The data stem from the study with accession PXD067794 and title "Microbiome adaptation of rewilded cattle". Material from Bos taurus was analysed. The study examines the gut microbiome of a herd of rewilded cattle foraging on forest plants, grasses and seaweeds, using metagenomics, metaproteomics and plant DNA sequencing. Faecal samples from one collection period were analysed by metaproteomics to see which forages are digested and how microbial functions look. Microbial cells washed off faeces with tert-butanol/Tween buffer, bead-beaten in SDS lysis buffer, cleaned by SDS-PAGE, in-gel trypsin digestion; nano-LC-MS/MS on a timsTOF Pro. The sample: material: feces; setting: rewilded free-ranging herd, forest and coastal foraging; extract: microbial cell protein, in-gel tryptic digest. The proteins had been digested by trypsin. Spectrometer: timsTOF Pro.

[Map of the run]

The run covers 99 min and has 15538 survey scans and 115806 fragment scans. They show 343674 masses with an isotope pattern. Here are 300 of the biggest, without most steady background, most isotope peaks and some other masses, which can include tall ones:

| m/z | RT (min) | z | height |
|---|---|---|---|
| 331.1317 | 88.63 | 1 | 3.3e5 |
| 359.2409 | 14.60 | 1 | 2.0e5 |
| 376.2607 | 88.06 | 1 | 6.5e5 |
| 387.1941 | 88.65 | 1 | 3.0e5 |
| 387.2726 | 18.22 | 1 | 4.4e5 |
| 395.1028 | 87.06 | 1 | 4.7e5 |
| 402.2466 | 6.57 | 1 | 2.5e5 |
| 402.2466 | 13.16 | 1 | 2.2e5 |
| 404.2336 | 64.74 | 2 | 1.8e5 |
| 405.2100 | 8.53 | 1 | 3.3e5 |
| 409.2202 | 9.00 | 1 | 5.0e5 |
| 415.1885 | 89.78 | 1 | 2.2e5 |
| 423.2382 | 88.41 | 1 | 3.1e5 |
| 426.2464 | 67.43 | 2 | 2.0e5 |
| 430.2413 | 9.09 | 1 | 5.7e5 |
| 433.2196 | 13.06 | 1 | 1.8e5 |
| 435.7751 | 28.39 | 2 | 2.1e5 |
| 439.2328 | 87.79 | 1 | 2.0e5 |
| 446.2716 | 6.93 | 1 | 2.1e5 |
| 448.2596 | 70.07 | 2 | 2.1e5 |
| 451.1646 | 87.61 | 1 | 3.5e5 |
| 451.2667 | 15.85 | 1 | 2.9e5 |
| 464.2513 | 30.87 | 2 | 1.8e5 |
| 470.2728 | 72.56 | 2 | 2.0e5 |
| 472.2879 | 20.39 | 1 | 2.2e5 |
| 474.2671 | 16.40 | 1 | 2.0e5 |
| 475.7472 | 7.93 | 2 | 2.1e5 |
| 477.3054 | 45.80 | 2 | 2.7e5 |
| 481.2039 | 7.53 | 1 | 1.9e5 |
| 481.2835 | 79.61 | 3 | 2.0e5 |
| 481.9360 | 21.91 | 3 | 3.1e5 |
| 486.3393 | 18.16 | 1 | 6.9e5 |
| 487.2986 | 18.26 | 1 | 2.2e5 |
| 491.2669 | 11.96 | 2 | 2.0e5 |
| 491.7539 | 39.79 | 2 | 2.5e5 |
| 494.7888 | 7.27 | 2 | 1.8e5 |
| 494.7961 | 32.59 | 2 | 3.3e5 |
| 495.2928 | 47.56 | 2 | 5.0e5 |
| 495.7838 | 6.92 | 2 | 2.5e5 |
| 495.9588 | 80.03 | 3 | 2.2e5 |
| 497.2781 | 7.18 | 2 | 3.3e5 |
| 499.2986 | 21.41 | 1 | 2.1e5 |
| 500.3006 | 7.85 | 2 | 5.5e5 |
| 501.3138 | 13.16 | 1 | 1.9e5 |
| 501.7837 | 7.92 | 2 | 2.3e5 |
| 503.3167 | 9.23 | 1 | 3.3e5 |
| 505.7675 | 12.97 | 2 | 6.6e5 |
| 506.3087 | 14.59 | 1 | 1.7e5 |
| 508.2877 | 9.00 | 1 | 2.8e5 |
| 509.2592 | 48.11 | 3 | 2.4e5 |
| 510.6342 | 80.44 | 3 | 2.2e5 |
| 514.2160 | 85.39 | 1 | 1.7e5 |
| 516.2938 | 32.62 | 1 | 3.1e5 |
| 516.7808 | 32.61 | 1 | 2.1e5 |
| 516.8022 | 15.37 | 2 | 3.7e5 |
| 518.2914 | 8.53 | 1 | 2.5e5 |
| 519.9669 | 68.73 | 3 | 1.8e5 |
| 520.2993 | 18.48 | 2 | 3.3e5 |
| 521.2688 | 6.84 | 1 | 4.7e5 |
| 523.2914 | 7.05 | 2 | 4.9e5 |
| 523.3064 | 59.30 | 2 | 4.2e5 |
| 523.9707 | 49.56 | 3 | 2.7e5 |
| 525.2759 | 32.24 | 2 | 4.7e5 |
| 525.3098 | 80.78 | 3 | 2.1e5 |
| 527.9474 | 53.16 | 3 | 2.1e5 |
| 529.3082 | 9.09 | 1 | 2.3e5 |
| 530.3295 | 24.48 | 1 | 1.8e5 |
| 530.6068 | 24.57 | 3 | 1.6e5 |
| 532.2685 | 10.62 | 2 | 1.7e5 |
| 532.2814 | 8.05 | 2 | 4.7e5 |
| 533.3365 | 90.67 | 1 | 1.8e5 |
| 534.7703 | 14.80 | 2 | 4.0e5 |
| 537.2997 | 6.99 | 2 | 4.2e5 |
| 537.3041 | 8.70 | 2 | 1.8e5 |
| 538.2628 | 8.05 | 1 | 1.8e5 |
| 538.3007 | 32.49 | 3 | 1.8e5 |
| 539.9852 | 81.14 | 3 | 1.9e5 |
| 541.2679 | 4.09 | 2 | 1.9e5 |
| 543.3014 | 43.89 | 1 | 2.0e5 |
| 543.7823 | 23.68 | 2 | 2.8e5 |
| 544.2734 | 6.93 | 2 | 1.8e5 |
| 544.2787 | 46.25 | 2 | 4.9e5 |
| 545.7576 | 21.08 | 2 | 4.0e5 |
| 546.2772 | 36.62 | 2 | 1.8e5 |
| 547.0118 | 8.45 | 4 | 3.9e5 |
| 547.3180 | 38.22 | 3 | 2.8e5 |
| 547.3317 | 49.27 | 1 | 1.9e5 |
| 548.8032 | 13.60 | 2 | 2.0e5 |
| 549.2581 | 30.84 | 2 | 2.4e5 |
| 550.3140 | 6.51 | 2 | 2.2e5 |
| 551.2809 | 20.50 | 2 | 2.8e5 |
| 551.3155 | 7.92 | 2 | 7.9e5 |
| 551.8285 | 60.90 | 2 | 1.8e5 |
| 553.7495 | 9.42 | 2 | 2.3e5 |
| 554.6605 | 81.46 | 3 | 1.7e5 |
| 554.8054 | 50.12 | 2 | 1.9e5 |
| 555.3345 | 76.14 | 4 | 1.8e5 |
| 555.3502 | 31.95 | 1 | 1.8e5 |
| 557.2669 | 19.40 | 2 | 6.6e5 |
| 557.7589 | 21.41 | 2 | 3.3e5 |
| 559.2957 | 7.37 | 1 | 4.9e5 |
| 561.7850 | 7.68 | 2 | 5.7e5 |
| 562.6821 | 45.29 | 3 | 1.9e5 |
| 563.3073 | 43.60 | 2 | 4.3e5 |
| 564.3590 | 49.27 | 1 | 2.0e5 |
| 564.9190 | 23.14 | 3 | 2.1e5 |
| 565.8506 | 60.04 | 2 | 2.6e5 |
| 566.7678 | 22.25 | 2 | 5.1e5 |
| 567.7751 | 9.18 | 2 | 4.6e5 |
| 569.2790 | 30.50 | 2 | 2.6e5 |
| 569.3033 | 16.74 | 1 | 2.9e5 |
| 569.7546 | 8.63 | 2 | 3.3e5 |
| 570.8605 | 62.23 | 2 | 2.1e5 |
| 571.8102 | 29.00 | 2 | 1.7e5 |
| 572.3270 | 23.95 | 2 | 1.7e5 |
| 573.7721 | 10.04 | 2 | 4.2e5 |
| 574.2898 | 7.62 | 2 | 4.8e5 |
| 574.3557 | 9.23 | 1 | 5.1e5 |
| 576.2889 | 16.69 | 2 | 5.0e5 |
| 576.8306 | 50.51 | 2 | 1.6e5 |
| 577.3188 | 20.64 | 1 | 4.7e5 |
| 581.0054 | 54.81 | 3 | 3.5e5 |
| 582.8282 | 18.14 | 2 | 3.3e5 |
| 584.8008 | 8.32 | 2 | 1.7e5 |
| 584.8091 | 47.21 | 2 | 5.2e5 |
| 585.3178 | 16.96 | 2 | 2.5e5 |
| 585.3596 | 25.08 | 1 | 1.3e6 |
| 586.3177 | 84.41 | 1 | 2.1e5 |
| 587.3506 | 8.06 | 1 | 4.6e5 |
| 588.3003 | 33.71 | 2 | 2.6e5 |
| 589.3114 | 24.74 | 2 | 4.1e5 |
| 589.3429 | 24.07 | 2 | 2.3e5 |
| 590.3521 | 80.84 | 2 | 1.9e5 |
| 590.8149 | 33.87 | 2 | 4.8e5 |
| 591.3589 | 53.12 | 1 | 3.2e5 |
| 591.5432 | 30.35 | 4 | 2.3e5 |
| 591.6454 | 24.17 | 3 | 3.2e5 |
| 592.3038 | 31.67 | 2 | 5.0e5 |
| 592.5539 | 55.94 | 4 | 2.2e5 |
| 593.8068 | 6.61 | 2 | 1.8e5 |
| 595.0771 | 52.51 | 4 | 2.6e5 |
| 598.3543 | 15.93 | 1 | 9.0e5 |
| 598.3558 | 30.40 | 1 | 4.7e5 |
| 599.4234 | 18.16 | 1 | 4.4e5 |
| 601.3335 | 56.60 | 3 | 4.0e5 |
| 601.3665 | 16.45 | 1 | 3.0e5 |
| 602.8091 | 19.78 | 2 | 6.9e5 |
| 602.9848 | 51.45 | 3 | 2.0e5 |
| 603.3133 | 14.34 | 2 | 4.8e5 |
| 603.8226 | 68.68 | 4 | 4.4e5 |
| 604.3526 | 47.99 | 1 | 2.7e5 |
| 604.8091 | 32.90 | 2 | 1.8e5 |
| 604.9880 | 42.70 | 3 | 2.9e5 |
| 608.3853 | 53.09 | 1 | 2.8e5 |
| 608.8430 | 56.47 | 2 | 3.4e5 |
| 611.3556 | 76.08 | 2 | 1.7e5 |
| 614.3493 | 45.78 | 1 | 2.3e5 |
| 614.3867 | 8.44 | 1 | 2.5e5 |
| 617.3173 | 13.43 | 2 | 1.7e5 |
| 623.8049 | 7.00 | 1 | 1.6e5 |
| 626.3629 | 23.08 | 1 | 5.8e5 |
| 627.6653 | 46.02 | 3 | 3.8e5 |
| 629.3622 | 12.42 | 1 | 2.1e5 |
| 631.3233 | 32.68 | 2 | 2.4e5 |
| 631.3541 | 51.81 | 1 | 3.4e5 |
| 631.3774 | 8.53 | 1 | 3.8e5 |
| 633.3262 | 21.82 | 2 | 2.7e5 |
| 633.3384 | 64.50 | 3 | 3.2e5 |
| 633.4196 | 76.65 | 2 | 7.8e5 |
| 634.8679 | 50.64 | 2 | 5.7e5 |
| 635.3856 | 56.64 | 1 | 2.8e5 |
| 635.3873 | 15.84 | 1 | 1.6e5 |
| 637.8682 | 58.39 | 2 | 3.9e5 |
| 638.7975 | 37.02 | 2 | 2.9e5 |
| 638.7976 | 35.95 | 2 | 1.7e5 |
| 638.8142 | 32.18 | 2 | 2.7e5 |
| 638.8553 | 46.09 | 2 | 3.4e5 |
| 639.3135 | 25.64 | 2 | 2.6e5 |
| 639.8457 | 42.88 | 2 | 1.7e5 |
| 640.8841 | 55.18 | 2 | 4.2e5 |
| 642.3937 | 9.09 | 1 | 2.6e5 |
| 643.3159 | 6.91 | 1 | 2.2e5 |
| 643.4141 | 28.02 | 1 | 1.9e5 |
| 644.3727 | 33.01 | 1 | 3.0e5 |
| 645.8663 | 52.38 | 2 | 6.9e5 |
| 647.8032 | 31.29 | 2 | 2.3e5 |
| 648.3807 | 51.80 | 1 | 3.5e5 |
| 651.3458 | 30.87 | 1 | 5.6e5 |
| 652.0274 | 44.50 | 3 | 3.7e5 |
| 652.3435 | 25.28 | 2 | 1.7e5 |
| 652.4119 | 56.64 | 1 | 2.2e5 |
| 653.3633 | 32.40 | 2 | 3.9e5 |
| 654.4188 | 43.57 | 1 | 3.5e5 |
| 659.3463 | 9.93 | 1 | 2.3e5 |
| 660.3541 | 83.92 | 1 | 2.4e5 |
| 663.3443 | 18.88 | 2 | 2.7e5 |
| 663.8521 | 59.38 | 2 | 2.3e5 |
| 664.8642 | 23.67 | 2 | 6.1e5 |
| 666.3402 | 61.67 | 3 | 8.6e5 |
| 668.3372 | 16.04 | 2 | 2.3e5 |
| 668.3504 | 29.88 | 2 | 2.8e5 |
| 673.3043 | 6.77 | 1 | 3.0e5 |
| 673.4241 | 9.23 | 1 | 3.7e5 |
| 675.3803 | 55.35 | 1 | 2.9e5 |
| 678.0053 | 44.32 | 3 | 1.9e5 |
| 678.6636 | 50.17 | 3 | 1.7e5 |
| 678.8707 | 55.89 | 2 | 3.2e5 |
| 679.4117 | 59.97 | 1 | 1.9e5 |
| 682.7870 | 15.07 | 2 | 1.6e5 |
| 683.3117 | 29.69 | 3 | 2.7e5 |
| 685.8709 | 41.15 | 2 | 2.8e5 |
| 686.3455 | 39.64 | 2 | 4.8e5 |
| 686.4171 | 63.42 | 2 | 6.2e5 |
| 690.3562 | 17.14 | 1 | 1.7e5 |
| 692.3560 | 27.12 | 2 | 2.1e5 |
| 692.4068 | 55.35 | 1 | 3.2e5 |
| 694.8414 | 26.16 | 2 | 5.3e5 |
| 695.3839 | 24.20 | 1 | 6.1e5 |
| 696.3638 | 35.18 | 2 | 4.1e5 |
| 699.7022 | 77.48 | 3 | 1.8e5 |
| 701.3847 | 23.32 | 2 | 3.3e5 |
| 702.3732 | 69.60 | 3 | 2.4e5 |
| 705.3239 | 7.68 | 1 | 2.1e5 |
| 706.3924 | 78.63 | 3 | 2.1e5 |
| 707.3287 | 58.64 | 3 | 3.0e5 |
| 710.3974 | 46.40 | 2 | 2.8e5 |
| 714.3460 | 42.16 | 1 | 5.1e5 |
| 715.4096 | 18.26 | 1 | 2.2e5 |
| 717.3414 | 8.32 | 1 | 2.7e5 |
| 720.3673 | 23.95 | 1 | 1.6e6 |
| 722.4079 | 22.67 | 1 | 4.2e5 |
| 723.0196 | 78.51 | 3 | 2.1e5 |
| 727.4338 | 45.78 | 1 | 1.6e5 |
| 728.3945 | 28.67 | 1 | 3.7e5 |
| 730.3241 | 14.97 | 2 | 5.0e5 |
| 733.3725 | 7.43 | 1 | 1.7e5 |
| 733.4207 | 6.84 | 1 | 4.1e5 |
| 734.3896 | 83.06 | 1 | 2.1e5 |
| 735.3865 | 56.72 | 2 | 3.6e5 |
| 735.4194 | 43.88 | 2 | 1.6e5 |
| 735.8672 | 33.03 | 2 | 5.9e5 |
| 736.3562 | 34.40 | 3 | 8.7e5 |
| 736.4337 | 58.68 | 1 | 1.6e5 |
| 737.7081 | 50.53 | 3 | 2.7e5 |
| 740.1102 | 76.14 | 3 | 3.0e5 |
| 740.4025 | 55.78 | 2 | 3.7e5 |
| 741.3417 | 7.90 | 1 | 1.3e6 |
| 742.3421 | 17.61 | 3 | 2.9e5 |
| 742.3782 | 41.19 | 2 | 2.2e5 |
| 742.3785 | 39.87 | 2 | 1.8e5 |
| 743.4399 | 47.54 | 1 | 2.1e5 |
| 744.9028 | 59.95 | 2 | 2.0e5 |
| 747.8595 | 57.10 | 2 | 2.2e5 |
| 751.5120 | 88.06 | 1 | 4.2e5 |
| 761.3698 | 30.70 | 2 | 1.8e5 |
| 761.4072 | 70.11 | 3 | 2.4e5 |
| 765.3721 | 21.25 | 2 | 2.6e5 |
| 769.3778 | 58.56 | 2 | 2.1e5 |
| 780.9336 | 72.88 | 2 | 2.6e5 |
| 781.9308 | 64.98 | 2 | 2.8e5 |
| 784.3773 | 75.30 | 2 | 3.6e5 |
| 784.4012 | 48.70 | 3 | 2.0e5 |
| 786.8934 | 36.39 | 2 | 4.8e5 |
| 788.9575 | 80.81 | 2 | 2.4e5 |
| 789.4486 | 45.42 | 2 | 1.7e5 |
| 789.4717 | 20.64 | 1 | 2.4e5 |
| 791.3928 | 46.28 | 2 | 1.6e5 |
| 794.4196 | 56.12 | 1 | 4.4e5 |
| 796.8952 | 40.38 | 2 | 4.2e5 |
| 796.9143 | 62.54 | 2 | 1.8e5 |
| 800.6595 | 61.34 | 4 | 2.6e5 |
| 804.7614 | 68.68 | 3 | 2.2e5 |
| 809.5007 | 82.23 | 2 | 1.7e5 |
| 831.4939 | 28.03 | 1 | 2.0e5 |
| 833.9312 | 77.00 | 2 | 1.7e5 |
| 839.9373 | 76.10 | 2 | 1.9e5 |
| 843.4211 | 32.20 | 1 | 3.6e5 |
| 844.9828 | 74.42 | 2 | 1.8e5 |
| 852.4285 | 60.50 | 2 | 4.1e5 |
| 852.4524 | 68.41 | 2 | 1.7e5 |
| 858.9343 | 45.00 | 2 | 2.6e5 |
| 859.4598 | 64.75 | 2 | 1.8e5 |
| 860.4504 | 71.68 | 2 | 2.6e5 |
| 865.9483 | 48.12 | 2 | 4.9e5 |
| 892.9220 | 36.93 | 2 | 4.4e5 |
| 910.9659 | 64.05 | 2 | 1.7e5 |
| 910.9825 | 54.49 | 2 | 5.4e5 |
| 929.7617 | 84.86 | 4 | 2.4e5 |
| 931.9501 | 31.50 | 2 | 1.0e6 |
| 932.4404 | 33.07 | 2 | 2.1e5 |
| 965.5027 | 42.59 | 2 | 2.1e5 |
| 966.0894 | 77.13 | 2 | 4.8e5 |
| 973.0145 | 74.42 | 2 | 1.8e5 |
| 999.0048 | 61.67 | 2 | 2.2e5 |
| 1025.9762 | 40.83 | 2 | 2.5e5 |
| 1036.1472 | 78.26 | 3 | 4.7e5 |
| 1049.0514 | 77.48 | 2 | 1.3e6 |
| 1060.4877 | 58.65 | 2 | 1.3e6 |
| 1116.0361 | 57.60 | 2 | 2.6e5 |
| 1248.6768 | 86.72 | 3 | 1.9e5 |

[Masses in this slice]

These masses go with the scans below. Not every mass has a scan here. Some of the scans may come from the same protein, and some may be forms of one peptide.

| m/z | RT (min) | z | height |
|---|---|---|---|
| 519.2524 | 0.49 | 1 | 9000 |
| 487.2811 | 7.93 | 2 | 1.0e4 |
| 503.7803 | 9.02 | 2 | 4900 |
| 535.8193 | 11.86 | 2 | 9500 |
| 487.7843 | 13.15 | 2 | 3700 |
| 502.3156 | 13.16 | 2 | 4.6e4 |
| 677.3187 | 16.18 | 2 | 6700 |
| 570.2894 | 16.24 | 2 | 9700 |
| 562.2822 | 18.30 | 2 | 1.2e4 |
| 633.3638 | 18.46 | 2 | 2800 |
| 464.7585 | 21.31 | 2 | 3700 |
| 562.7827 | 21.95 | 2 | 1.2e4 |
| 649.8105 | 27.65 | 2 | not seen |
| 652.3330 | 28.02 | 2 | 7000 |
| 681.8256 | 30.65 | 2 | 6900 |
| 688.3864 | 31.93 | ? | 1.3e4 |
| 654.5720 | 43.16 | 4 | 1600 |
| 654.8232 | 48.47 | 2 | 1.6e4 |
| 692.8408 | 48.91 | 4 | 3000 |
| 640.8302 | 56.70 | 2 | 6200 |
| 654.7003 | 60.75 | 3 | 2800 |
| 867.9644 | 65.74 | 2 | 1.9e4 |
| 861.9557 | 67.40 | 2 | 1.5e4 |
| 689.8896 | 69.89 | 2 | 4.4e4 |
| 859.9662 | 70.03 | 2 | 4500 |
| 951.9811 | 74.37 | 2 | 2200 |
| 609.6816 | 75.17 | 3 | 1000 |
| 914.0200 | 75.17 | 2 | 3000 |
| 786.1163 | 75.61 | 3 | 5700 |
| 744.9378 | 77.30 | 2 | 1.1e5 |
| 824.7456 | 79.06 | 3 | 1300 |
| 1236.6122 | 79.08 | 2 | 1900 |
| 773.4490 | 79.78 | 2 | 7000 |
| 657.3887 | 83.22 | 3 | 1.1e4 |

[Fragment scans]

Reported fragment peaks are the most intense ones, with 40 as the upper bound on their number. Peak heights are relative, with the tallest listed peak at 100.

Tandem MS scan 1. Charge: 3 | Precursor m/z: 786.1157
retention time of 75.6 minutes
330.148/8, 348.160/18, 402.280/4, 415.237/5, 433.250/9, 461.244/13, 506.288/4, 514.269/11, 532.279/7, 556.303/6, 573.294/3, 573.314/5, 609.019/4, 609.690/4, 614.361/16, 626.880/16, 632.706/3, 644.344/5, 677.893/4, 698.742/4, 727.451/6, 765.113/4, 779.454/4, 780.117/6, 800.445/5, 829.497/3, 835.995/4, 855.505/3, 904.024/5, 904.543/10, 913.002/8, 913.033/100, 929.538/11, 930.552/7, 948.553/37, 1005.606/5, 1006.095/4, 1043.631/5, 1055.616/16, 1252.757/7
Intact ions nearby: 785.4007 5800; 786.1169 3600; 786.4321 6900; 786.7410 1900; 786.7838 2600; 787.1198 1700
Rank 1: VM(+15.99)TIAPGLFGTPLLTTLPDKVR (99%)
Marked peaks: 330.15 [b3-H2O], 348.16 [b3], 402.28 [y3], 415.24 [int PGLF], 433.25 [a4], 461.24 [b4], 514.27 [b5-H2O], 532.28 [b5], 614.36 [y5], 626.88 [y11++], 727.45 [y6], 779.45 [y14++], 780.12 [precursor-H2O+++], 836.00 [y15++], 855.51 [y16-H2O++], 904.02 [y17-H2O++], 913.03 [y17++], 929.54 [y8], 948.55 [y18++], 1055.62 [y20++], 1252.76 [y11]

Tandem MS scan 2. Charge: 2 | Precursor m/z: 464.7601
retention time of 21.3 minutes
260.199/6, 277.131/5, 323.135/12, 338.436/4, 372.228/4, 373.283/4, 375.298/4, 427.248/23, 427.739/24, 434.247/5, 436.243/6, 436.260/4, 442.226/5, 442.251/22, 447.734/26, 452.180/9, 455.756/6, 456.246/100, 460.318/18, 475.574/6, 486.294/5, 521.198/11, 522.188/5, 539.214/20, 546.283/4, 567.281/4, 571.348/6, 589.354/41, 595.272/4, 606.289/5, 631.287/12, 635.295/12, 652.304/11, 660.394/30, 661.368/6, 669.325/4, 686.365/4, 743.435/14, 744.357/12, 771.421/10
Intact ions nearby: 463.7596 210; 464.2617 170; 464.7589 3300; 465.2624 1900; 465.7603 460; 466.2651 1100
Rank 1: GQT(-18.01)AESLLK (90%)
Marked peaks: 260.20 [y2], 323.14 [b4-NH3], 372.23 [y7++], 373.28 [y3], 427.25 [y8-H2O++], 427.74 [y8-NH3++], 436.24 [y8++], 452.18 [b5-NH3], 455.76 [precursor-H2O++], 456.25 [precursor-NH3++], 460.32 [y4], 539.21 [b6-NH3], 571.35 [y5-H2O], 589.35 [y5], 652.30 [b7-NH3], 660.39 [y6], 669.33 [b7], 743.44 [y7]

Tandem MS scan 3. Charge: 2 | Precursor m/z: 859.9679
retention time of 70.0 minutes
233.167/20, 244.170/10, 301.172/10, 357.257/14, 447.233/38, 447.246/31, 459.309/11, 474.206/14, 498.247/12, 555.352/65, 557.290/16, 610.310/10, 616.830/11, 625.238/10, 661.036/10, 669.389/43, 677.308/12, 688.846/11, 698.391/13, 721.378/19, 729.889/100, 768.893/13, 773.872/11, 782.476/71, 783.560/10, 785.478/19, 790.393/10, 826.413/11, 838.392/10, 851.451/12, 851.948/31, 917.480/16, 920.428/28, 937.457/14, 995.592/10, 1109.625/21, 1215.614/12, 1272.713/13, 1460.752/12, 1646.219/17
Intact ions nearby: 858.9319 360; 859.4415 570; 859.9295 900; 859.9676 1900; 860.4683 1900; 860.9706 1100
Rank 1: FLWYNNVINPTLPK (99%)
Marked peaks: 233.17 [a2], 244.17 [y2], 447.23 [b3], 555.35 [y5], 610.31 [b4], 669.39 [y6], 721.38 [y12-NH3++], 729.89 [y12++], 782.48 [y7], 838.39 [b6], 851.45 [precursor-NH3++], 920.43 [b7-NH3], 937.46 [b7], 995.59 [y9], 1109.63 [y10], 1272.71 [y11]

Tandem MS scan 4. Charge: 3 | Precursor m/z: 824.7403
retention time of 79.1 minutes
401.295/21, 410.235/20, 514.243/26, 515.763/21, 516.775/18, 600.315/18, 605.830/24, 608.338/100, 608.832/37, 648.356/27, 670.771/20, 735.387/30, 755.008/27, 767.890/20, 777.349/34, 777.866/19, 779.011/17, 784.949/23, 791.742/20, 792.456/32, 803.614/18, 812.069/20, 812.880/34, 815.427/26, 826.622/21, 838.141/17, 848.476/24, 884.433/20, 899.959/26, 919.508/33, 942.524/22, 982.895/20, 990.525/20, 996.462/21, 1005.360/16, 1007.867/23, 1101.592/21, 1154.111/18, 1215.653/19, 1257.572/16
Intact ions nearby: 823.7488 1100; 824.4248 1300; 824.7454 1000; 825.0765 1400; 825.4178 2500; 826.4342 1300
Rank 1: LPM(+15.99)FSQFAGFDPQAALSEIATSK (90%)
Marked peaks: 608.34 [y12++], 648.36 [y6], 735.39 [y7], 767.89 [y15++], 848.48 [y8], 919.51 [y9], 1101.59 [y11-NH3], 1215.65 [y12], 1257.57 [b11]

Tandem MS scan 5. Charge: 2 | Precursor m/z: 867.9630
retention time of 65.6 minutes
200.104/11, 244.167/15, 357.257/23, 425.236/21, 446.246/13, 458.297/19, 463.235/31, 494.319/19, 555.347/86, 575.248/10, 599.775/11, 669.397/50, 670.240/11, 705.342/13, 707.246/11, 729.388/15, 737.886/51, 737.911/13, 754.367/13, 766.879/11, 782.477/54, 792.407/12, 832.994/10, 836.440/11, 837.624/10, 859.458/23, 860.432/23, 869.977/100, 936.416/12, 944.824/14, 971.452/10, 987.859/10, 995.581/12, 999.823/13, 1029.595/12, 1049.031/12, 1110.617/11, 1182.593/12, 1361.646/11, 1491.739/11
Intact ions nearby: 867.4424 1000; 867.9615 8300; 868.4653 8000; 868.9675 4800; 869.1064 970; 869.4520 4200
Compared with scan 3, the neutral mass is about 15.99 Da heavier. Shared peaks include that scan's y2, y5, y6, y7 and y9. Moved by the same mass, divided by the ion's charge: scan 3's b3 to 463.24, y12++ to 737.89.
Rank 1: FLW(+15.99)YNNVINPTLPK (90%)
Marked peaks: 244.17 [y2], 357.26 [y3], 458.30 [y4], 463.24 [b3], 555.35 [y5], 669.40 [y6], 729.39 [y12-NH3++], 737.89 [y12++], 782.48 [y7], 859.46 [precursor-NH3++], 936.42 [b7-NH3], 995.58 [y9], 1361.65 [b11-NH3], 1491.74 [b12]

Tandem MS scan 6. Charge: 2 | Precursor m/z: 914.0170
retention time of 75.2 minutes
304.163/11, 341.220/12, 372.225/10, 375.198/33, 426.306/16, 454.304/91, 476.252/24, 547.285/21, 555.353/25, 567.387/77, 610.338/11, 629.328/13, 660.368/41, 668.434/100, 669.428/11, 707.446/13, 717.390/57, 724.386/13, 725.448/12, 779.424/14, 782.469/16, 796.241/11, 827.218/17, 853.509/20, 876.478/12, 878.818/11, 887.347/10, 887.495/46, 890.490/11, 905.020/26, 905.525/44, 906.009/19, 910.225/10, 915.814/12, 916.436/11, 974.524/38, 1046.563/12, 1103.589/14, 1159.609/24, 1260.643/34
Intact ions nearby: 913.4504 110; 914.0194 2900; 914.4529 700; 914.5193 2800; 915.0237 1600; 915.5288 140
Rank 1: GLVALITGGASGLGLATAER (99%)
Marked peaks: 304.16 [y2], 341.22 [b4], 375.20 [y3], 426.31 [a5], 454.30 [b5], 476.25 [y4], 547.29 [y5], 567.39 [b6], 660.37 [y6], 668.43 [b7], 707.45 [b8-H2O], 717.39 [y7], 725.45 [b8], 779.42 [y17++], 782.47 [b9], 853.51 [b10], 887.50 [y9], 905.02 [precursor-H2O++], 905.53 [precursor-H2O++ 13C], 974.52 [y10], 1159.61 [y13], 1260.64 [y14]

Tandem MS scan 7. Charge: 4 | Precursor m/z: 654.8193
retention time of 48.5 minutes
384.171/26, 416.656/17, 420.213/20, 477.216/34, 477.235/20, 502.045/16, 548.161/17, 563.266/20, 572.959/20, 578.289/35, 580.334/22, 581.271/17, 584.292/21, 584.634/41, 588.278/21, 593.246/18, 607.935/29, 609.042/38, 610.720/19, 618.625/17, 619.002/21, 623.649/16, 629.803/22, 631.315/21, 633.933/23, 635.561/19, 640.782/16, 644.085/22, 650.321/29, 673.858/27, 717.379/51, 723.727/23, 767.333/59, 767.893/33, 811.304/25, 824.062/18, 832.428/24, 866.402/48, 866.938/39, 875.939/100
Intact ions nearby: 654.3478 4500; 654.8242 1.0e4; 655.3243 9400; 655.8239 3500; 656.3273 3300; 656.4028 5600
Rank 1: N(+0.98)GHAVTEGVSETSFLPKDDHSFLK (80%)
Marked peaks: 384.17 [b8++], 477.22 [b10++], 563.27 [b6-H2O], 581.27 [b6], 584.29 [y15+++], 650.32 [precursor-H2O++++], 673.86 [y11++], 717.38 [y12++], 767.33 [b8], 767.89 [y13++], 824.06 [b23+++], 832.43 [y14++], 866.40 [b9], 866.94 [y15-H2O++], 875.94 [y15++]

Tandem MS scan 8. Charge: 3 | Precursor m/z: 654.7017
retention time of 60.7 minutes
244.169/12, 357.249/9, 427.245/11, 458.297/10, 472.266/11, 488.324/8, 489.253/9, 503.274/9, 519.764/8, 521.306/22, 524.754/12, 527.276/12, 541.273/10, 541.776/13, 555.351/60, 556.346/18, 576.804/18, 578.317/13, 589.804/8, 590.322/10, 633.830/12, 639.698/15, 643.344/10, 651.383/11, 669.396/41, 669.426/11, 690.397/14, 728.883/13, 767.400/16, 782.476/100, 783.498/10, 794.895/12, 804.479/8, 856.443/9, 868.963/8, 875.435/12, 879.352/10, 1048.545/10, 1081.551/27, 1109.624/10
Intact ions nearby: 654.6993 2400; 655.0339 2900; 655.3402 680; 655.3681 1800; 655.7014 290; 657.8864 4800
Relative to scan 5, this peptide measures about 227.17 Da heavier. Shared peaks include that scan's y2, y3, y4, y5, y6 and y7. Shifted by that mass: that scan's b3 to 690.40 (b5 here).
Rank 1: VKFLW(+15.99)YNNVINPTLPK (90%)
Marked peaks: 244.17 [y2], 357.25 [y3], 458.30 [y4], 488.32 [b4], 541.27 [b8++], 541.78 [b8++ 13C], 555.35 [y5], 651.38 [y6-H2O], 669.40 [y6], 690.40 [b5], 728.88 [y12-H2O++], 782.48 [y7], 1081.55 [b8], 1109.62 [y10]

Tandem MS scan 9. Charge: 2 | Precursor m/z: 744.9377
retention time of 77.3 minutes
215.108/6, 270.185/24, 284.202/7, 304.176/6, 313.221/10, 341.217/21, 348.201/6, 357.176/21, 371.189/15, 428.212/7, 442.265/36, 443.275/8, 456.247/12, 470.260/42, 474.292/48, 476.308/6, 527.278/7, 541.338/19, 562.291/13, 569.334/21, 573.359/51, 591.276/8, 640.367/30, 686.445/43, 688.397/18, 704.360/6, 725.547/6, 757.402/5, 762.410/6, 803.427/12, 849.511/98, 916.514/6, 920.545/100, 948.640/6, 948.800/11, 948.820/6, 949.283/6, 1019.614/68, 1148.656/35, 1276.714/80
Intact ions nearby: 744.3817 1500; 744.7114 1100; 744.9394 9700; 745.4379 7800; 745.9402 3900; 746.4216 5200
Rank 1: IVGAEVAYLVDVLK (99%)
Marked peaks: 313.22 [a4], 341.22 [b4], 357.18 [int VGAE], 371.19 [int AEVA], 442.27 [a5], 470.26 [b5], 474.29 [y4], 541.34 [a6], 569.33 [b6], 573.36 [y5], 640.37 [b7], 686.45 [y6], 688.40 [y13++], 803.43 [b8], 849.51 [y7], 916.51 [b9], 920.55 [y8], 1019.61 [y9], 1148.66 [y10], 1276.71 [y12]

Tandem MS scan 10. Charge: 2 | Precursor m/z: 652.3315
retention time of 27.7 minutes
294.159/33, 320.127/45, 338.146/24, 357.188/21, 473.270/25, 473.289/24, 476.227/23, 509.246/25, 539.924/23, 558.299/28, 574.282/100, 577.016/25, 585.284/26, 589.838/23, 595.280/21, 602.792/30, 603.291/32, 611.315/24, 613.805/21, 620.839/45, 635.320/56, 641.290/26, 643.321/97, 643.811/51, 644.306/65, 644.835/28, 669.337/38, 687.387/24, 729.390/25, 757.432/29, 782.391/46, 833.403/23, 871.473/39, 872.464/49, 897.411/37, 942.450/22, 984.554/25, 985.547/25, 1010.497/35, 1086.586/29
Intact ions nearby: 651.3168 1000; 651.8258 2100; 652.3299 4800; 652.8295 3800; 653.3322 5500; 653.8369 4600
Rank 1: VGHLDFYPNGGK (90%)
Marked peaks: 294.16 [b3], 357.19 [y4-H2O], 574.28 [y10++], 602.79 [y11++], 603.29 [y11++ 13C], 635.32 [y6], 643.32 [precursor-H2O++], 643.81 [precursor-NH3++], 669.34 [b6], 782.39 [y7], 897.41 [y8], 1010.50 [y9]

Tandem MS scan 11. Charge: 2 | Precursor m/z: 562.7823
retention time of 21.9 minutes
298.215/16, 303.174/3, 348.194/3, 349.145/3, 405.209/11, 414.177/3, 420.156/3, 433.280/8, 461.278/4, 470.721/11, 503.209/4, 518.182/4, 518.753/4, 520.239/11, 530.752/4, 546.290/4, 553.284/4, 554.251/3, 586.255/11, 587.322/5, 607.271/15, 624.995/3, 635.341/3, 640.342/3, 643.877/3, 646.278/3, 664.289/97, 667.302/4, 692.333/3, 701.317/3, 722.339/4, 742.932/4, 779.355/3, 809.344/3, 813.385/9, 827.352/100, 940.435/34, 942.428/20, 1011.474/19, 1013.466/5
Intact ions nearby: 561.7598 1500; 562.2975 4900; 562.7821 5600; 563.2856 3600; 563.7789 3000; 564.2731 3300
Rank 1: IALYGSN(+0.98)GNSK (98%)
Marked peaks: 298.22 [b3], 348.19 [y3], 405.21 [y4], 414.18 [y8++], 433.28 [a4], 461.28 [b4], 470.72 [y9++], 503.21 [y5-NH3], 520.24 [y5], 587.32 [b6-H2O], 607.27 [y6], 646.28 [y7-H2O], 664.29 [y7], 809.34 [y8-H2O], 827.35 [y8], 940.44 [y9], 1011.47 [y10]

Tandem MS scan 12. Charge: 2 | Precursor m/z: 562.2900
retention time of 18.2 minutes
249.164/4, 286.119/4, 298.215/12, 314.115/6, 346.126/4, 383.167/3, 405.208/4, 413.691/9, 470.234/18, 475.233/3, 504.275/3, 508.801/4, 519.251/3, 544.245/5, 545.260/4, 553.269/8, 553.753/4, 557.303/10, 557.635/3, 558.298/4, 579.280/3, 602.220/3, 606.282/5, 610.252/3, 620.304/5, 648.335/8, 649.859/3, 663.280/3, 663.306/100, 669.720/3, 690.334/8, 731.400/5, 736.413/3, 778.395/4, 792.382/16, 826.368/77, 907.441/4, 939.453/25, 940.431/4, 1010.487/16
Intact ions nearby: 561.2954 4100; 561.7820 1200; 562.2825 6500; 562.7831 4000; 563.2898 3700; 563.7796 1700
Relative to scan 11, this peptide measures about 0.98 Da lighter. Recurring here: scan 11's b3 and y4. Shifted by that mass, divided by the ion's charge: scan 11's y5 to 519.25, y6 to 606.28, y7 to 663.31, y8 to 826.37, y8++ to 413.69.
Rank 1: IALYGSNGNSK (99%)
Marked peaks: 298.22 [b3], 405.21 [y4], 413.69 [y8++], 470.23 [y9++], 519.25 [y5], 606.28 [y6], 663.31 [y7], 826.37 [y8], 939.45 [y9], 1010.49 [y10]

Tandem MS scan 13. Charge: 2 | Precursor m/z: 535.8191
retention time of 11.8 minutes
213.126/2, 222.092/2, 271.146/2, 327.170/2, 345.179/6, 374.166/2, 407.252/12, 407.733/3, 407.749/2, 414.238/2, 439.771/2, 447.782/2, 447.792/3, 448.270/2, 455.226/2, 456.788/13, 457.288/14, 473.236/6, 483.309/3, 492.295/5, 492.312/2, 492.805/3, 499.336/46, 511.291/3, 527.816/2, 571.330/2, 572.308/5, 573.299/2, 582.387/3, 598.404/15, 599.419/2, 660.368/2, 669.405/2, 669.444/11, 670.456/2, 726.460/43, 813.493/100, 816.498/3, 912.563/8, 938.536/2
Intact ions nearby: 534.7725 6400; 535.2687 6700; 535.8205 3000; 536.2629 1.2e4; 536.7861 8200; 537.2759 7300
Rank 1: VTGSLGGPRVK (50%)
Marked peaks: 327.17 [b4-H2O], 345.18 [b4], 407.25 [y8++], 499.34 [y4], 572.31 [b7], 726.46 [y7], 813.49 [y8]

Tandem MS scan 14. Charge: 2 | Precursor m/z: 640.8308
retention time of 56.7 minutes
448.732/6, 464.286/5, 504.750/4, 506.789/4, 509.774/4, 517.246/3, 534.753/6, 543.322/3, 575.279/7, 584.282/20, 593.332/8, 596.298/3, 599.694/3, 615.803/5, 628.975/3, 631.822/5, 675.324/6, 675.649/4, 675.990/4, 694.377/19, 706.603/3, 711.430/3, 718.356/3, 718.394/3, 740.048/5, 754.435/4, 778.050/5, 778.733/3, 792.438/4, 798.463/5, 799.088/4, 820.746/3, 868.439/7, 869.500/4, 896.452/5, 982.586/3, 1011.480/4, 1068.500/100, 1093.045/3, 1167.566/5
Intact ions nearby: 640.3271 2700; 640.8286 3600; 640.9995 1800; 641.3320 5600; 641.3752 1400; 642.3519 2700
Rank 1: IVGDW(+15.99)TEGLFK (90%)
Marked peaks: 448.73 [y7++], 464.29 [y4], 534.75 [y9++], 575.28 [y10-H2O++], 584.28 [y10++], 593.33 [y5], 631.82 [precursor-H2O++], 694.38 [y6], 896.45 [y7], 1011.48 [y8], 1068.50 [y9], 1167.57 [y10]

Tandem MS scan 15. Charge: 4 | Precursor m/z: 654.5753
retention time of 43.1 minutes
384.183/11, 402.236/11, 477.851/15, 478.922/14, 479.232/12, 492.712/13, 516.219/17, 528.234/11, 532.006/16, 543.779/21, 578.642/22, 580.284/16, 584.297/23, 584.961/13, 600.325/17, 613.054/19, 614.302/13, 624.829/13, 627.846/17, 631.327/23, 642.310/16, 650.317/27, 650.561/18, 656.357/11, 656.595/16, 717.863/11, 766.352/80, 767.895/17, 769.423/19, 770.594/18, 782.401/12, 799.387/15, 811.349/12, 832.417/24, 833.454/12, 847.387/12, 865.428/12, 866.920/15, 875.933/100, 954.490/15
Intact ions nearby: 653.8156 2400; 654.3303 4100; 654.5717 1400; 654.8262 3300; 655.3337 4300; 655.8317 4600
Rank 1: NGHAVTEGVSETSFLPKDDHSFLK (90%)
Marked peaks: 479.23 [b5], 543.78 [y9++], 580.28 [b6], 584.30 [y15+++], 600.33 [y10++], 650.32 [precursor-NH3++++], 766.35 [b8], 767.90 [y13++], 832.42 [y14++], 865.43 [b9], 866.92 [y15-H2O++], 875.93 [y15++]

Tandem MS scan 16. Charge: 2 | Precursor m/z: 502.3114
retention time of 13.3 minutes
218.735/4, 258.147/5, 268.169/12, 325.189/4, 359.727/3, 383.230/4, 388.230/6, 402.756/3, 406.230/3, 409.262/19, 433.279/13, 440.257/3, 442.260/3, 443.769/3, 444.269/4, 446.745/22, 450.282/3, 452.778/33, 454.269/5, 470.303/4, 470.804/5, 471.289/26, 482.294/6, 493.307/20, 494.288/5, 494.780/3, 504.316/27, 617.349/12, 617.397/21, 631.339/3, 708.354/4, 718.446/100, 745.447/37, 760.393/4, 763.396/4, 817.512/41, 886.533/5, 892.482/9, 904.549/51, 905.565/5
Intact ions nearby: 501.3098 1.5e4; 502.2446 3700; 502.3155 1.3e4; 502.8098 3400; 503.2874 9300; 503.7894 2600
Rank 1: VSVTLAGTKK (99%)
Marked peaks: 268.17 [b3-H2O], 359.73 [y7++], 409.26 [y8++], 433.28 [y4], 443.77 [y9-H2O++], 444.27 [y9-NH3++], 452.78 [y9++], 482.29 [b5-H2O], 493.31 [precursor-H2O++], 504.32 [y5], 617.40 [y6], 718.45 [y7], 817.51 [y8], 886.53 [y9-H2O], 904.55 [y9]

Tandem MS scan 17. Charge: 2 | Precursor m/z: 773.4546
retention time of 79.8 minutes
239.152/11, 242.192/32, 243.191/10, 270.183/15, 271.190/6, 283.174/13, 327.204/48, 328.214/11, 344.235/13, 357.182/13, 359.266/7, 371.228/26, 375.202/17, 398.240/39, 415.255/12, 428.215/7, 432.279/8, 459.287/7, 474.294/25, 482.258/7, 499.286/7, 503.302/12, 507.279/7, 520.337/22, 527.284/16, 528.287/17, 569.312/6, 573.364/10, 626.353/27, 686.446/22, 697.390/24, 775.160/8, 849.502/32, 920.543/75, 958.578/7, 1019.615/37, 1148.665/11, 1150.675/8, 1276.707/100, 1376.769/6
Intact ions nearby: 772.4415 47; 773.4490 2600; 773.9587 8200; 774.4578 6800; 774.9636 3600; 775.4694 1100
Rank 1: (+57.02)-IVGAEVAYLVDVLK (40%)
Marked peaks: 270.18 [b2], 327.20 [b3], 359.27 [y3], 398.24 [b4], 474.29 [y4], 499.29 [a5], 527.28 [b5], 573.36 [y5], 626.35 [b6], 686.45 [y6], 697.39 [b7], 849.50 [y7], 920.54 [y8], 1019.62 [y9], 1148.67 [y10], 1276.71 [y12]

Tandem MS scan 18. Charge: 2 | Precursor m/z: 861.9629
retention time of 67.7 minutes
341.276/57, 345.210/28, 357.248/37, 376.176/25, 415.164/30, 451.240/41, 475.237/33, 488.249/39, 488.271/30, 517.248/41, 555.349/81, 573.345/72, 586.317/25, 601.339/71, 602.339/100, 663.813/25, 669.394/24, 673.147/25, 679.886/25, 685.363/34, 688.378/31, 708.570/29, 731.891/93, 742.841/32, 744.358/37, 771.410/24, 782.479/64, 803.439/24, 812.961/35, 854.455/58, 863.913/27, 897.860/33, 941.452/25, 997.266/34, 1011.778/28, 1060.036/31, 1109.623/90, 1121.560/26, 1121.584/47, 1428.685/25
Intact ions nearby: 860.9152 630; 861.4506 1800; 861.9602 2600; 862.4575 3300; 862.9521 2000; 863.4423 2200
Relative to scan 3, this peptide measures about 3.99 Da heavier. Shared peaks include scan 3's y5, y6, y7 and y10. Moved by the same mass, divided by the ion's charge: that scan's b7 to 941.45, y12++ to 731.89.
Rank 1: FLW(+3.99)YNNVINPTLPK (90%)
Marked peaks: 357.25 [y3], 451.24 [b3], 555.35 [y5], 669.39 [y6], 731.89 [y12++], 782.48 [y7], 941.45 [b7], 1109.62 [y10]

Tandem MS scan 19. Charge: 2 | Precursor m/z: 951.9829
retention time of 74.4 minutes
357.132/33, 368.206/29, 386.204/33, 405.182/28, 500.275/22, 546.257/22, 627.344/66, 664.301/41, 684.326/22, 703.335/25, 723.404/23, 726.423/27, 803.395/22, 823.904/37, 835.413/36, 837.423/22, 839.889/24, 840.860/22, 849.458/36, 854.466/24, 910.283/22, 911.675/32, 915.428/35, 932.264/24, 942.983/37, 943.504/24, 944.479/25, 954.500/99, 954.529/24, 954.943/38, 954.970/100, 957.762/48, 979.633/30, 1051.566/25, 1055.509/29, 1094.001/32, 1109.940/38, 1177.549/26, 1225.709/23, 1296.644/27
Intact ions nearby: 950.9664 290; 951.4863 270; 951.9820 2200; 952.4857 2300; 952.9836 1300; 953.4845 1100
Rank 1: NALSQIVDIDGIW(+15.99)EGTR (35%)
Marked peaks: 386.20 [b4], 627.34 [b6], 664.30 [y5], 726.42 [b7], 942.98 [precursor-H2O++], 954.53 [b9], 1177.55 [y10]

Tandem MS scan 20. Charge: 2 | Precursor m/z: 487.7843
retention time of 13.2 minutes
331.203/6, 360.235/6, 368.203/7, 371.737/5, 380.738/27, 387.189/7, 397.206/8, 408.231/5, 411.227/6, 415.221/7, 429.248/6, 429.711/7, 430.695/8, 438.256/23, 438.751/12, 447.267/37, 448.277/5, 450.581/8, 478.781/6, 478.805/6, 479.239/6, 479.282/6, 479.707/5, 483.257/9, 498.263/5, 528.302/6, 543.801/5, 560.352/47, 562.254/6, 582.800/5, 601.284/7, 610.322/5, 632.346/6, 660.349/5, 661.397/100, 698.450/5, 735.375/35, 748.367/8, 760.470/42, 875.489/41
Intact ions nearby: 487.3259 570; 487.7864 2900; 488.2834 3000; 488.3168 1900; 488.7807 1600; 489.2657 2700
Rank 1: VDVTLSGKR (99%)
Marked peaks: 331.20 [y6++], 360.24 [y3], 371.74 [y7-H2O++], 380.74 [y7++], 397.21 [b4-H2O], 415.22 [b4], 429.25 [y8-H2O++], 438.26 [y8++], 447.27 [y4], 478.78 [precursor-H2O++], 479.28 [precursor-H2O++ 13C], 528.30 [b5], 560.35 [y5], 661.40 [y6], 760.47 [y7], 875.49 [y8]

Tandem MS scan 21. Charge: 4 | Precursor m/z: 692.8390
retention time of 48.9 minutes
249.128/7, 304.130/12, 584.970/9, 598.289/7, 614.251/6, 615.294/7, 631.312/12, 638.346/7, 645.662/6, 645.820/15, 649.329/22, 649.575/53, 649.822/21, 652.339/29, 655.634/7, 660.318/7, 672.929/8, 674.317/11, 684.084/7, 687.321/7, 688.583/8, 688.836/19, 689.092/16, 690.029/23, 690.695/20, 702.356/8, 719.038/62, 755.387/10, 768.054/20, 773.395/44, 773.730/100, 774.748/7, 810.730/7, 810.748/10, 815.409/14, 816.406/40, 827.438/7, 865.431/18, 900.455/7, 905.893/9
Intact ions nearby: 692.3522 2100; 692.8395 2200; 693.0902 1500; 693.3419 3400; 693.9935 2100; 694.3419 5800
Rank 1: SSFEYSLSDVHIIGHSLGAHAAGEAGR (90%)
Marked peaks: 304.13 [b3-H2O], 584.97 [y18+++], 614.25 [b5], 631.31 [y7], 645.82 [y14++], 649.33 [y25++++], 649.58 [y25++++ 13C], 649.82 [y25++++ 13C2], 652.34 [y20+++], 674.32 [b12-H2O++], 688.58 [precursor-NH3++++], 688.84 [precursor-NH3++++ 13C], 689.09 [precursor-NH3++++ 13C2], 690.03 [y21+++], 702.36 [y15++], 719.04 [y22+++], 773.40 [y23+++], 773.73 [y23+++ 13C], 816.41 [y24+++], 827.44 [y17++], 865.43 [b26+++]

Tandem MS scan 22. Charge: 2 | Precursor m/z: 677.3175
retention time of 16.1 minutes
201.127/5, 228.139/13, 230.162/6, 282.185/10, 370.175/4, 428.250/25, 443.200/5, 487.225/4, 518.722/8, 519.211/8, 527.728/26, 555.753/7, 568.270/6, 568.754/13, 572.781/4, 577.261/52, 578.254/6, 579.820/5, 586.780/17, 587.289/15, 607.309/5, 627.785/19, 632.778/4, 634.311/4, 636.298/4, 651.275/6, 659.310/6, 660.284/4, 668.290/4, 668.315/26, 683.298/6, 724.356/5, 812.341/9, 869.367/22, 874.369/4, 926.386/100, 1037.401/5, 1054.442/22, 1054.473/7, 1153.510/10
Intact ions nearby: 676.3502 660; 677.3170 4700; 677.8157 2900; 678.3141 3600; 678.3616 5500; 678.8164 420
Rank 1: VTVQGGEDRTEY (99%)
Marked peaks: 201.13 [b2], 282.19 [b3-H2O], 428.25 [b4], 518.72 [y9-H2O++], 519.21 [y9-NH3++], 527.73 [y9++], 568.27 [y4], 568.75 [y10-NH3++], 577.26 [y10++], 586.78 [b11++], 627.79 [y11++], 668.32 [precursor-H2O++], 683.30 [y5], 812.34 [y6], 869.37 [y7], 926.39 [y8], 1054.44 [y9], 1153.51 [y10]

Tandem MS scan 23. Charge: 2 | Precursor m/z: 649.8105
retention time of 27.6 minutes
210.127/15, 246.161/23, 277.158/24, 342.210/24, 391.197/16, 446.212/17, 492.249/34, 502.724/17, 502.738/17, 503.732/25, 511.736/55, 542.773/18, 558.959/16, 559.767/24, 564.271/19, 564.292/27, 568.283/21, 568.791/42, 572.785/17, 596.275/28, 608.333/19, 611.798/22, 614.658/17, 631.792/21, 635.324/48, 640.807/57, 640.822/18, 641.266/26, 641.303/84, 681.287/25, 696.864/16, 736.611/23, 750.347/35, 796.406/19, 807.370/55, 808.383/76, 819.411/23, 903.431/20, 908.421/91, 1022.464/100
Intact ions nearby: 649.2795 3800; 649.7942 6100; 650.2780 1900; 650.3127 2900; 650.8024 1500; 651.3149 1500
Rank 1: YLNTGDAGNFAR (99%)
Marked peaks: 246.16 [y2], 277.16 [b2], 391.20 [b3], 492.25 [b4], 502.74 [y10-H2O++], 511.74 [y10++], 559.77 [y11-NH3++], 564.29 [y5], 568.28 [y11++], 635.32 [y6], 640.81 [precursor-H2O++], 641.30 [precursor-NH3++], 750.35 [y7], 807.37 [y8], 908.42 [y9], 1022.46 [y10]

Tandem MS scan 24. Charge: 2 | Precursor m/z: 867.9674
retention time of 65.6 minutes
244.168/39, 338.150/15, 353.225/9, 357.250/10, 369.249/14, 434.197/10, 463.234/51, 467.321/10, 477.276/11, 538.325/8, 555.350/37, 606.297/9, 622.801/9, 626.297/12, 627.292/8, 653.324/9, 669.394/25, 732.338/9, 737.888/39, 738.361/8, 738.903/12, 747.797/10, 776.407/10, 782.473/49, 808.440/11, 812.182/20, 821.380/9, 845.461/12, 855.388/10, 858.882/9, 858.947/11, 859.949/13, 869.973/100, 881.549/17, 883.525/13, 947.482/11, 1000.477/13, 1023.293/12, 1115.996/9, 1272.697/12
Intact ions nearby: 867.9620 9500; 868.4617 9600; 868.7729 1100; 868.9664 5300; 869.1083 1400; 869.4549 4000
Same precursor as scan 5 and at about the same time. The peaks in common include that scan's b3, y2, y3, y5, y6, y7 and y12++.
Rank 1: FLW(+15.99)YNNVINPTLPK (90%)
Marked peaks: 244.17 [y2], 357.25 [y3], 463.23 [b3], 538.33 [y5-NH3], 555.35 [y5], 626.30 [b4], 669.39 [y6], 737.89 [y12++], 782.47 [y7], 881.55 [y8], 1272.70 [y11]

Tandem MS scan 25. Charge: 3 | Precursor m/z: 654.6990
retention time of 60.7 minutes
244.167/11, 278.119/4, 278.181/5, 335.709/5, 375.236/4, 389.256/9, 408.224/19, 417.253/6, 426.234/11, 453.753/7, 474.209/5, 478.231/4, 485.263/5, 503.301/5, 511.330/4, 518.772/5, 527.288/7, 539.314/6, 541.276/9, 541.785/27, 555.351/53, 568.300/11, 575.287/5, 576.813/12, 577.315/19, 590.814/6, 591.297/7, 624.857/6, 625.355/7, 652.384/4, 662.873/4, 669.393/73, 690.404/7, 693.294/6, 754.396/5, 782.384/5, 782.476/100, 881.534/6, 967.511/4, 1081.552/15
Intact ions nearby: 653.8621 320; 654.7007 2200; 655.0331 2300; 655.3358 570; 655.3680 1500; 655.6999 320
Same precursor as scan 8 and at about the same time. Shared peaks include that scan's b5, b8, b8++, y2, y5, y6 and y7.
Rank 1: VKFLW(+15.99)YNNVINPTLPK (70%)
Marked peaks: 244.17 [y2], 278.18 [y5++], 375.24 [b3], 389.26 [int KFL], 426.23 [int INPT], 541.28 [b8++], 555.35 [y5], 590.81 [b9++], 669.39 [y6], 690.40 [b5], 782.48 [y7], 881.53 [y8], 967.51 [b7], 1081.55 [b8]

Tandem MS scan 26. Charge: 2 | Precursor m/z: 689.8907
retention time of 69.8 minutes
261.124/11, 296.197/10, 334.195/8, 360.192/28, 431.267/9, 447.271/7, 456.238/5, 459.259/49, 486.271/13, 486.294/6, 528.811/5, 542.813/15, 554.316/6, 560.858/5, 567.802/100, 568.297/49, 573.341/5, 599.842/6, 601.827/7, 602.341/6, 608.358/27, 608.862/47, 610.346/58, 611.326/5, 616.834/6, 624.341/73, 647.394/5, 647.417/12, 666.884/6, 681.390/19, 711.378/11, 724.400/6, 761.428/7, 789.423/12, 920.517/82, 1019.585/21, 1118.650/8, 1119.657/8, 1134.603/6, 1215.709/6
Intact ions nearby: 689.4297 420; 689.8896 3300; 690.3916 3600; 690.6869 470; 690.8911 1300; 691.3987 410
Rank 1: YPVVPVHLDNII (99%)
Marked peaks: 261.12 [b2], 296.20 [int PVV], 360.19 [b3], 431.27 [a4], 447.27 [int PVHL], 456.24 [y4-H2O], 459.26 [b4], 567.80 [b10++], 599.84 [y11-NH3++], 608.36 [y11++], 624.34 [b11++], 724.40 [y6], 920.52 [y8], 1019.59 [y9], 1118.65 [y10], 1119.66 [y10 13C], 1134.60 [b10], 1215.71 [y11]

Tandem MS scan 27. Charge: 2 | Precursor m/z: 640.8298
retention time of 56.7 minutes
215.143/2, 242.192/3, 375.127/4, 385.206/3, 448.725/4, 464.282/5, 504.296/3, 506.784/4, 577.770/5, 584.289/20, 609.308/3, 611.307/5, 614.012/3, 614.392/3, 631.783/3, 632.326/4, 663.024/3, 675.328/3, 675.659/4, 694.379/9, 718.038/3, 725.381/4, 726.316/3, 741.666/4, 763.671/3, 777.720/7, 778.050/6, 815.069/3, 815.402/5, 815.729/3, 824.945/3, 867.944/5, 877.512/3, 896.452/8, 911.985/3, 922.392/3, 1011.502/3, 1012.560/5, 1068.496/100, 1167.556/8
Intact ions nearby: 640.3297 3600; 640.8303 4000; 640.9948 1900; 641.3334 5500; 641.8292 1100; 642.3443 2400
The same precursor as scan 14 and at about the same time. The peaks in common include that scan's y4, y6, y7, y7++, y9, y10 and y10++.
Rank 1: IVGDW(+15.99)TEGLFK (90%)
Marked peaks: 375.13 [int GDW(+15.99)], 385.21 [b4], 448.73 [y7++], 464.28 [y4], 584.29 [y10++], 632.33 [precursor-NH3++], 694.38 [y6], 896.45 [y7], 1068.50 [y9], 1167.56 [y10]

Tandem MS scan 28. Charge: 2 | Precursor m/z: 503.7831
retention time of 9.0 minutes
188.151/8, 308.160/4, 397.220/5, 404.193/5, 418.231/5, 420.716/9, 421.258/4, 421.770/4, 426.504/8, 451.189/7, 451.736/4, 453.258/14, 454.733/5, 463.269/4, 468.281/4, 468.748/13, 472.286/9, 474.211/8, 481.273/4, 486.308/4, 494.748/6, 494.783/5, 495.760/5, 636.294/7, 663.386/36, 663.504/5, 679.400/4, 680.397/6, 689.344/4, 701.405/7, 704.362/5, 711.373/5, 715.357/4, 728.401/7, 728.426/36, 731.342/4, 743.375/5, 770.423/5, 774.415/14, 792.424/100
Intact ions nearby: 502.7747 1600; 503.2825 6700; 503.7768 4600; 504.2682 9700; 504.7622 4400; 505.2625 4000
Rank 1: TIELQM(+15.99)KK (65%)
Marked peaks: 404.19 [int QM(+15.99)K], 421.26 [y7-CH4SO++], 453.26 [y7++], 494.78 [precursor-H2O++], 663.39 [y5], 728.43 [y6-CH4SO], 774.42 [y6-H2O], 792.42 [y6]

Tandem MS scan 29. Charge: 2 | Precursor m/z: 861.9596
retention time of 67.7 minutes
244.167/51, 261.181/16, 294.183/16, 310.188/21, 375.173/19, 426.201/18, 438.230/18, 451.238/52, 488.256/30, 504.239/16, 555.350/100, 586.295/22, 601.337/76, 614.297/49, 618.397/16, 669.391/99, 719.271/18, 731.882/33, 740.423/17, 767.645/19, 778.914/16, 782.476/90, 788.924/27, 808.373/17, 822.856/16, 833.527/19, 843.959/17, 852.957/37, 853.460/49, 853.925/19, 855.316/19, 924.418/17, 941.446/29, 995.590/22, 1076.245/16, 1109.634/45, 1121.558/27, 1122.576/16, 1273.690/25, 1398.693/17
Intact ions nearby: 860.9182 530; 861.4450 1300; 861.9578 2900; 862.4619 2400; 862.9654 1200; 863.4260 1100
The same precursor as scan 18 and at about the same time. Recurring here: that scan's b3, b7, y5, y6, y7, y10 and y12++.
Rank 1: FLW(+3.99)YNNVINPTLPK (90%)
Marked peaks: 244.17 [y2], 451.24 [b3], 555.35 [y5], 614.30 [b4], 669.39 [y6], 731.88 [y12++], 782.48 [y7], 852.96 [precursor-H2O++], 853.46 [precursor-NH3++], 924.42 [b7-NH3], 941.45 [b7], 995.59 [y9], 1109.63 [y10]

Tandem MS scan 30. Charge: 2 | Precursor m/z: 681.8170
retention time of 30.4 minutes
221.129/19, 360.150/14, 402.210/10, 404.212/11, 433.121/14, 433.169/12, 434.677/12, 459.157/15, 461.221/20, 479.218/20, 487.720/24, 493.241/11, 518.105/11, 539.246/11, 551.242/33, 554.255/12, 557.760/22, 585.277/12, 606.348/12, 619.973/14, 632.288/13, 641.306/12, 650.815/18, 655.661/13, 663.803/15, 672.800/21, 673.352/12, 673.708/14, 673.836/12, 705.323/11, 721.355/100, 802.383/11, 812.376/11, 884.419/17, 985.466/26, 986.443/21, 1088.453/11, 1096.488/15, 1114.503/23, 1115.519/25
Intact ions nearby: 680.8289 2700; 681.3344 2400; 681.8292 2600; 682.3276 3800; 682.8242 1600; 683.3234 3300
Rank 1: unidentified

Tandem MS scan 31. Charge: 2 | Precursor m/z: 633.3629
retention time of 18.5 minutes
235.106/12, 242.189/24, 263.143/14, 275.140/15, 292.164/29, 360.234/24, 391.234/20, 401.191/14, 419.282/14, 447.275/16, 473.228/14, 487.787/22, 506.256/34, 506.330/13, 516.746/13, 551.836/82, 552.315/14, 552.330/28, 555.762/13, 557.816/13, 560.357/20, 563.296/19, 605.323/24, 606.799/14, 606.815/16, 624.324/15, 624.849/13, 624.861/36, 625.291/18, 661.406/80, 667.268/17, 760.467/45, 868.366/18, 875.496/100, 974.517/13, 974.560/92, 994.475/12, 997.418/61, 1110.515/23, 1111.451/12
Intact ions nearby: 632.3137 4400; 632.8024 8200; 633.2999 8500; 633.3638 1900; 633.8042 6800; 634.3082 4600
Compared with scan 20, this peptide measures about 291.16 Da heavier. Shared peaks include that scan's y3, y4, y5, y6, y7 and y8.
Rank 1: YKVDVTLSGKR (99%)
Marked peaks: 275.14 [b2-NH3], 292.16 [b2], 360.23 [y3], 391.23 [b3], 447.28 [y4], 487.79 [y9++], 506.26 [b4], 551.84 [y10++], 560.36 [y5], 605.32 [b5], 624.85 [precursor-NH3++], 661.41 [y6], 760.47 [y7], 875.50 [y8], 974.56 [y9]

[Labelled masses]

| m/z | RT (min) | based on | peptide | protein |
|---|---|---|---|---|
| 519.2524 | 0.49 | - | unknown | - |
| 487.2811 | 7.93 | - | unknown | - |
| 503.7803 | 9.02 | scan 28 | TIELQM(+15.99)KK (uncertain) | CYBB, if the peptide is right |
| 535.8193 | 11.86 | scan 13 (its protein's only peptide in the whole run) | VTGSLGGPRVK (uncertain) | CCDC71, if the peptide is right (rests on one peptide) |
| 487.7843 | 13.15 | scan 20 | VDVTLSGKR | PNLIP |
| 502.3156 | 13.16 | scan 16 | VSVTLAGTKK | PNLIPRP2 |
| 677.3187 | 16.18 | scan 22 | VTVQGGEDRTEY | PNLIPRP2 |
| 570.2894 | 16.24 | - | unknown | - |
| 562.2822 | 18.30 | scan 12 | IALYGSNGNSK | PNLIPRP2 |
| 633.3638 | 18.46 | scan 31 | YKVDVTLSGKR | PNLIP |
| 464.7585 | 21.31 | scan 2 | GQT(-18.01)AESLLK | CYBB |
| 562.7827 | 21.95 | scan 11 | IALYGSN(+0.98)GNSK | PNLIPRP2 |
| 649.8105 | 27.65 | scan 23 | YLNTGDAGNFAR | PNLIP |
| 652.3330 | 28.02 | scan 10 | VGHLDFYPNGGK | PNLIPRP2 |
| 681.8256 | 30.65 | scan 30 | unknown | - |
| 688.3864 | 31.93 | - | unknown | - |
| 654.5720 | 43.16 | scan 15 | NGHAVTEGVSETSFLPKDDHSFLK | MHC class II DQA |
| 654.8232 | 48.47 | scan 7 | N(+0.98)GHAVTEGVSETSFLPKDDHSFLK (uncertain) | MHC class II DQA, if the peptide is right |
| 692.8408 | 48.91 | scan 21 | SSFEYSLSDVHIIGHSLGAHAAGEAGR | PNLIP |
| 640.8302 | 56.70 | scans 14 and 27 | IVGDW(+15.99)TEGLFK | CYBB |
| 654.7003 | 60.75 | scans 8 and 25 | VKFLW(+15.99)YNNVINPTLPK | PNLIP |
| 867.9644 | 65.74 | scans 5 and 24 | FLW(+15.99)YNNVINPTLPK | PNLIP |
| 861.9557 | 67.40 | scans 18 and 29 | FLW(+3.99)YNNVINPTLPK | PNLIP |
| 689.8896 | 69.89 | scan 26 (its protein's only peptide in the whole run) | YPVVPVHLDNII | RNASE2 (rests on one peptide) |
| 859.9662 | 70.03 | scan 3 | FLWYNNVINPTLPK | PNLIP |
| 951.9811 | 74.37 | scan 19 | NALSQIVDIDGIW(+15.99)EGTR (only a guess) | PNLIP, if the peptide is right |
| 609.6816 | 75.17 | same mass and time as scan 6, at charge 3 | GLVALITGGASGLGLATAER | HSD17B10 |
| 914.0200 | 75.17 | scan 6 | GLVALITGGASGLGLATAER | HSD17B10 |
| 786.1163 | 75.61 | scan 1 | VM(+15.99)TIAPGLFGTPLLTTLPDKVR | HSD17B10 |
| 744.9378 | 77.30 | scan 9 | IVGAEVAYLVDVLK | PNLIP |
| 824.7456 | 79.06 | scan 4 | LPM(+15.99)FSQFAGFDPQAALSEIATSK | MHC class II DQA |
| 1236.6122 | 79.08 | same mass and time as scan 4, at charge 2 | LPM(+15.99)FSQFAGFDPQAALSEIATSK | MHC class II DQA |
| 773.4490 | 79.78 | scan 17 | (+57.02)-IVGAEVAYLVDVLK (only a guess) | PNLIP, if the peptide is right |
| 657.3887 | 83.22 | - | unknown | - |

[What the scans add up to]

- Scans 1 and 6: 2 peptides of 3-hydroxyacyl-CoA dehydrogenase type-2 (HSD17B10, O02691). These scans cover residues 10-29 and 193-214 of its 261 residues.
- Scans 2, 14 and 27: 2 peptides of NADPH oxidase 2 (CYBB, O46522). These scans cover residues 230-238 and 357-367 of its 570 residues. Scan 28 may belong here too.
- Scans 3, 5, 8, 9, 18, 20, 21, 23, 24, 29 and 31: 7 peptides of Triacylglycerol lipase (PNLIP, E1BJQ9). These scans cover residues 140-180, 343-354, 357-367 and 415-430 of its 465 residues. Scans 17, 19 and 25 may belong here too.
- Scans 4 and 15: 2 peptides of Major histocompatability complex class II (MHC class II DQA, Q95397). These scans cover residues 71-93 and 150-173 of its 255 residues. Scan 7 may belong here too.
- Scans 10, 11, 12, 16 and 22: 4 peptides of Pancreatic lipase-related protein 2 (PNLIPRP2, A5PK46). These scans cover residues 240-251, 361-370, 377-387 and 439-450 of its 469 residues.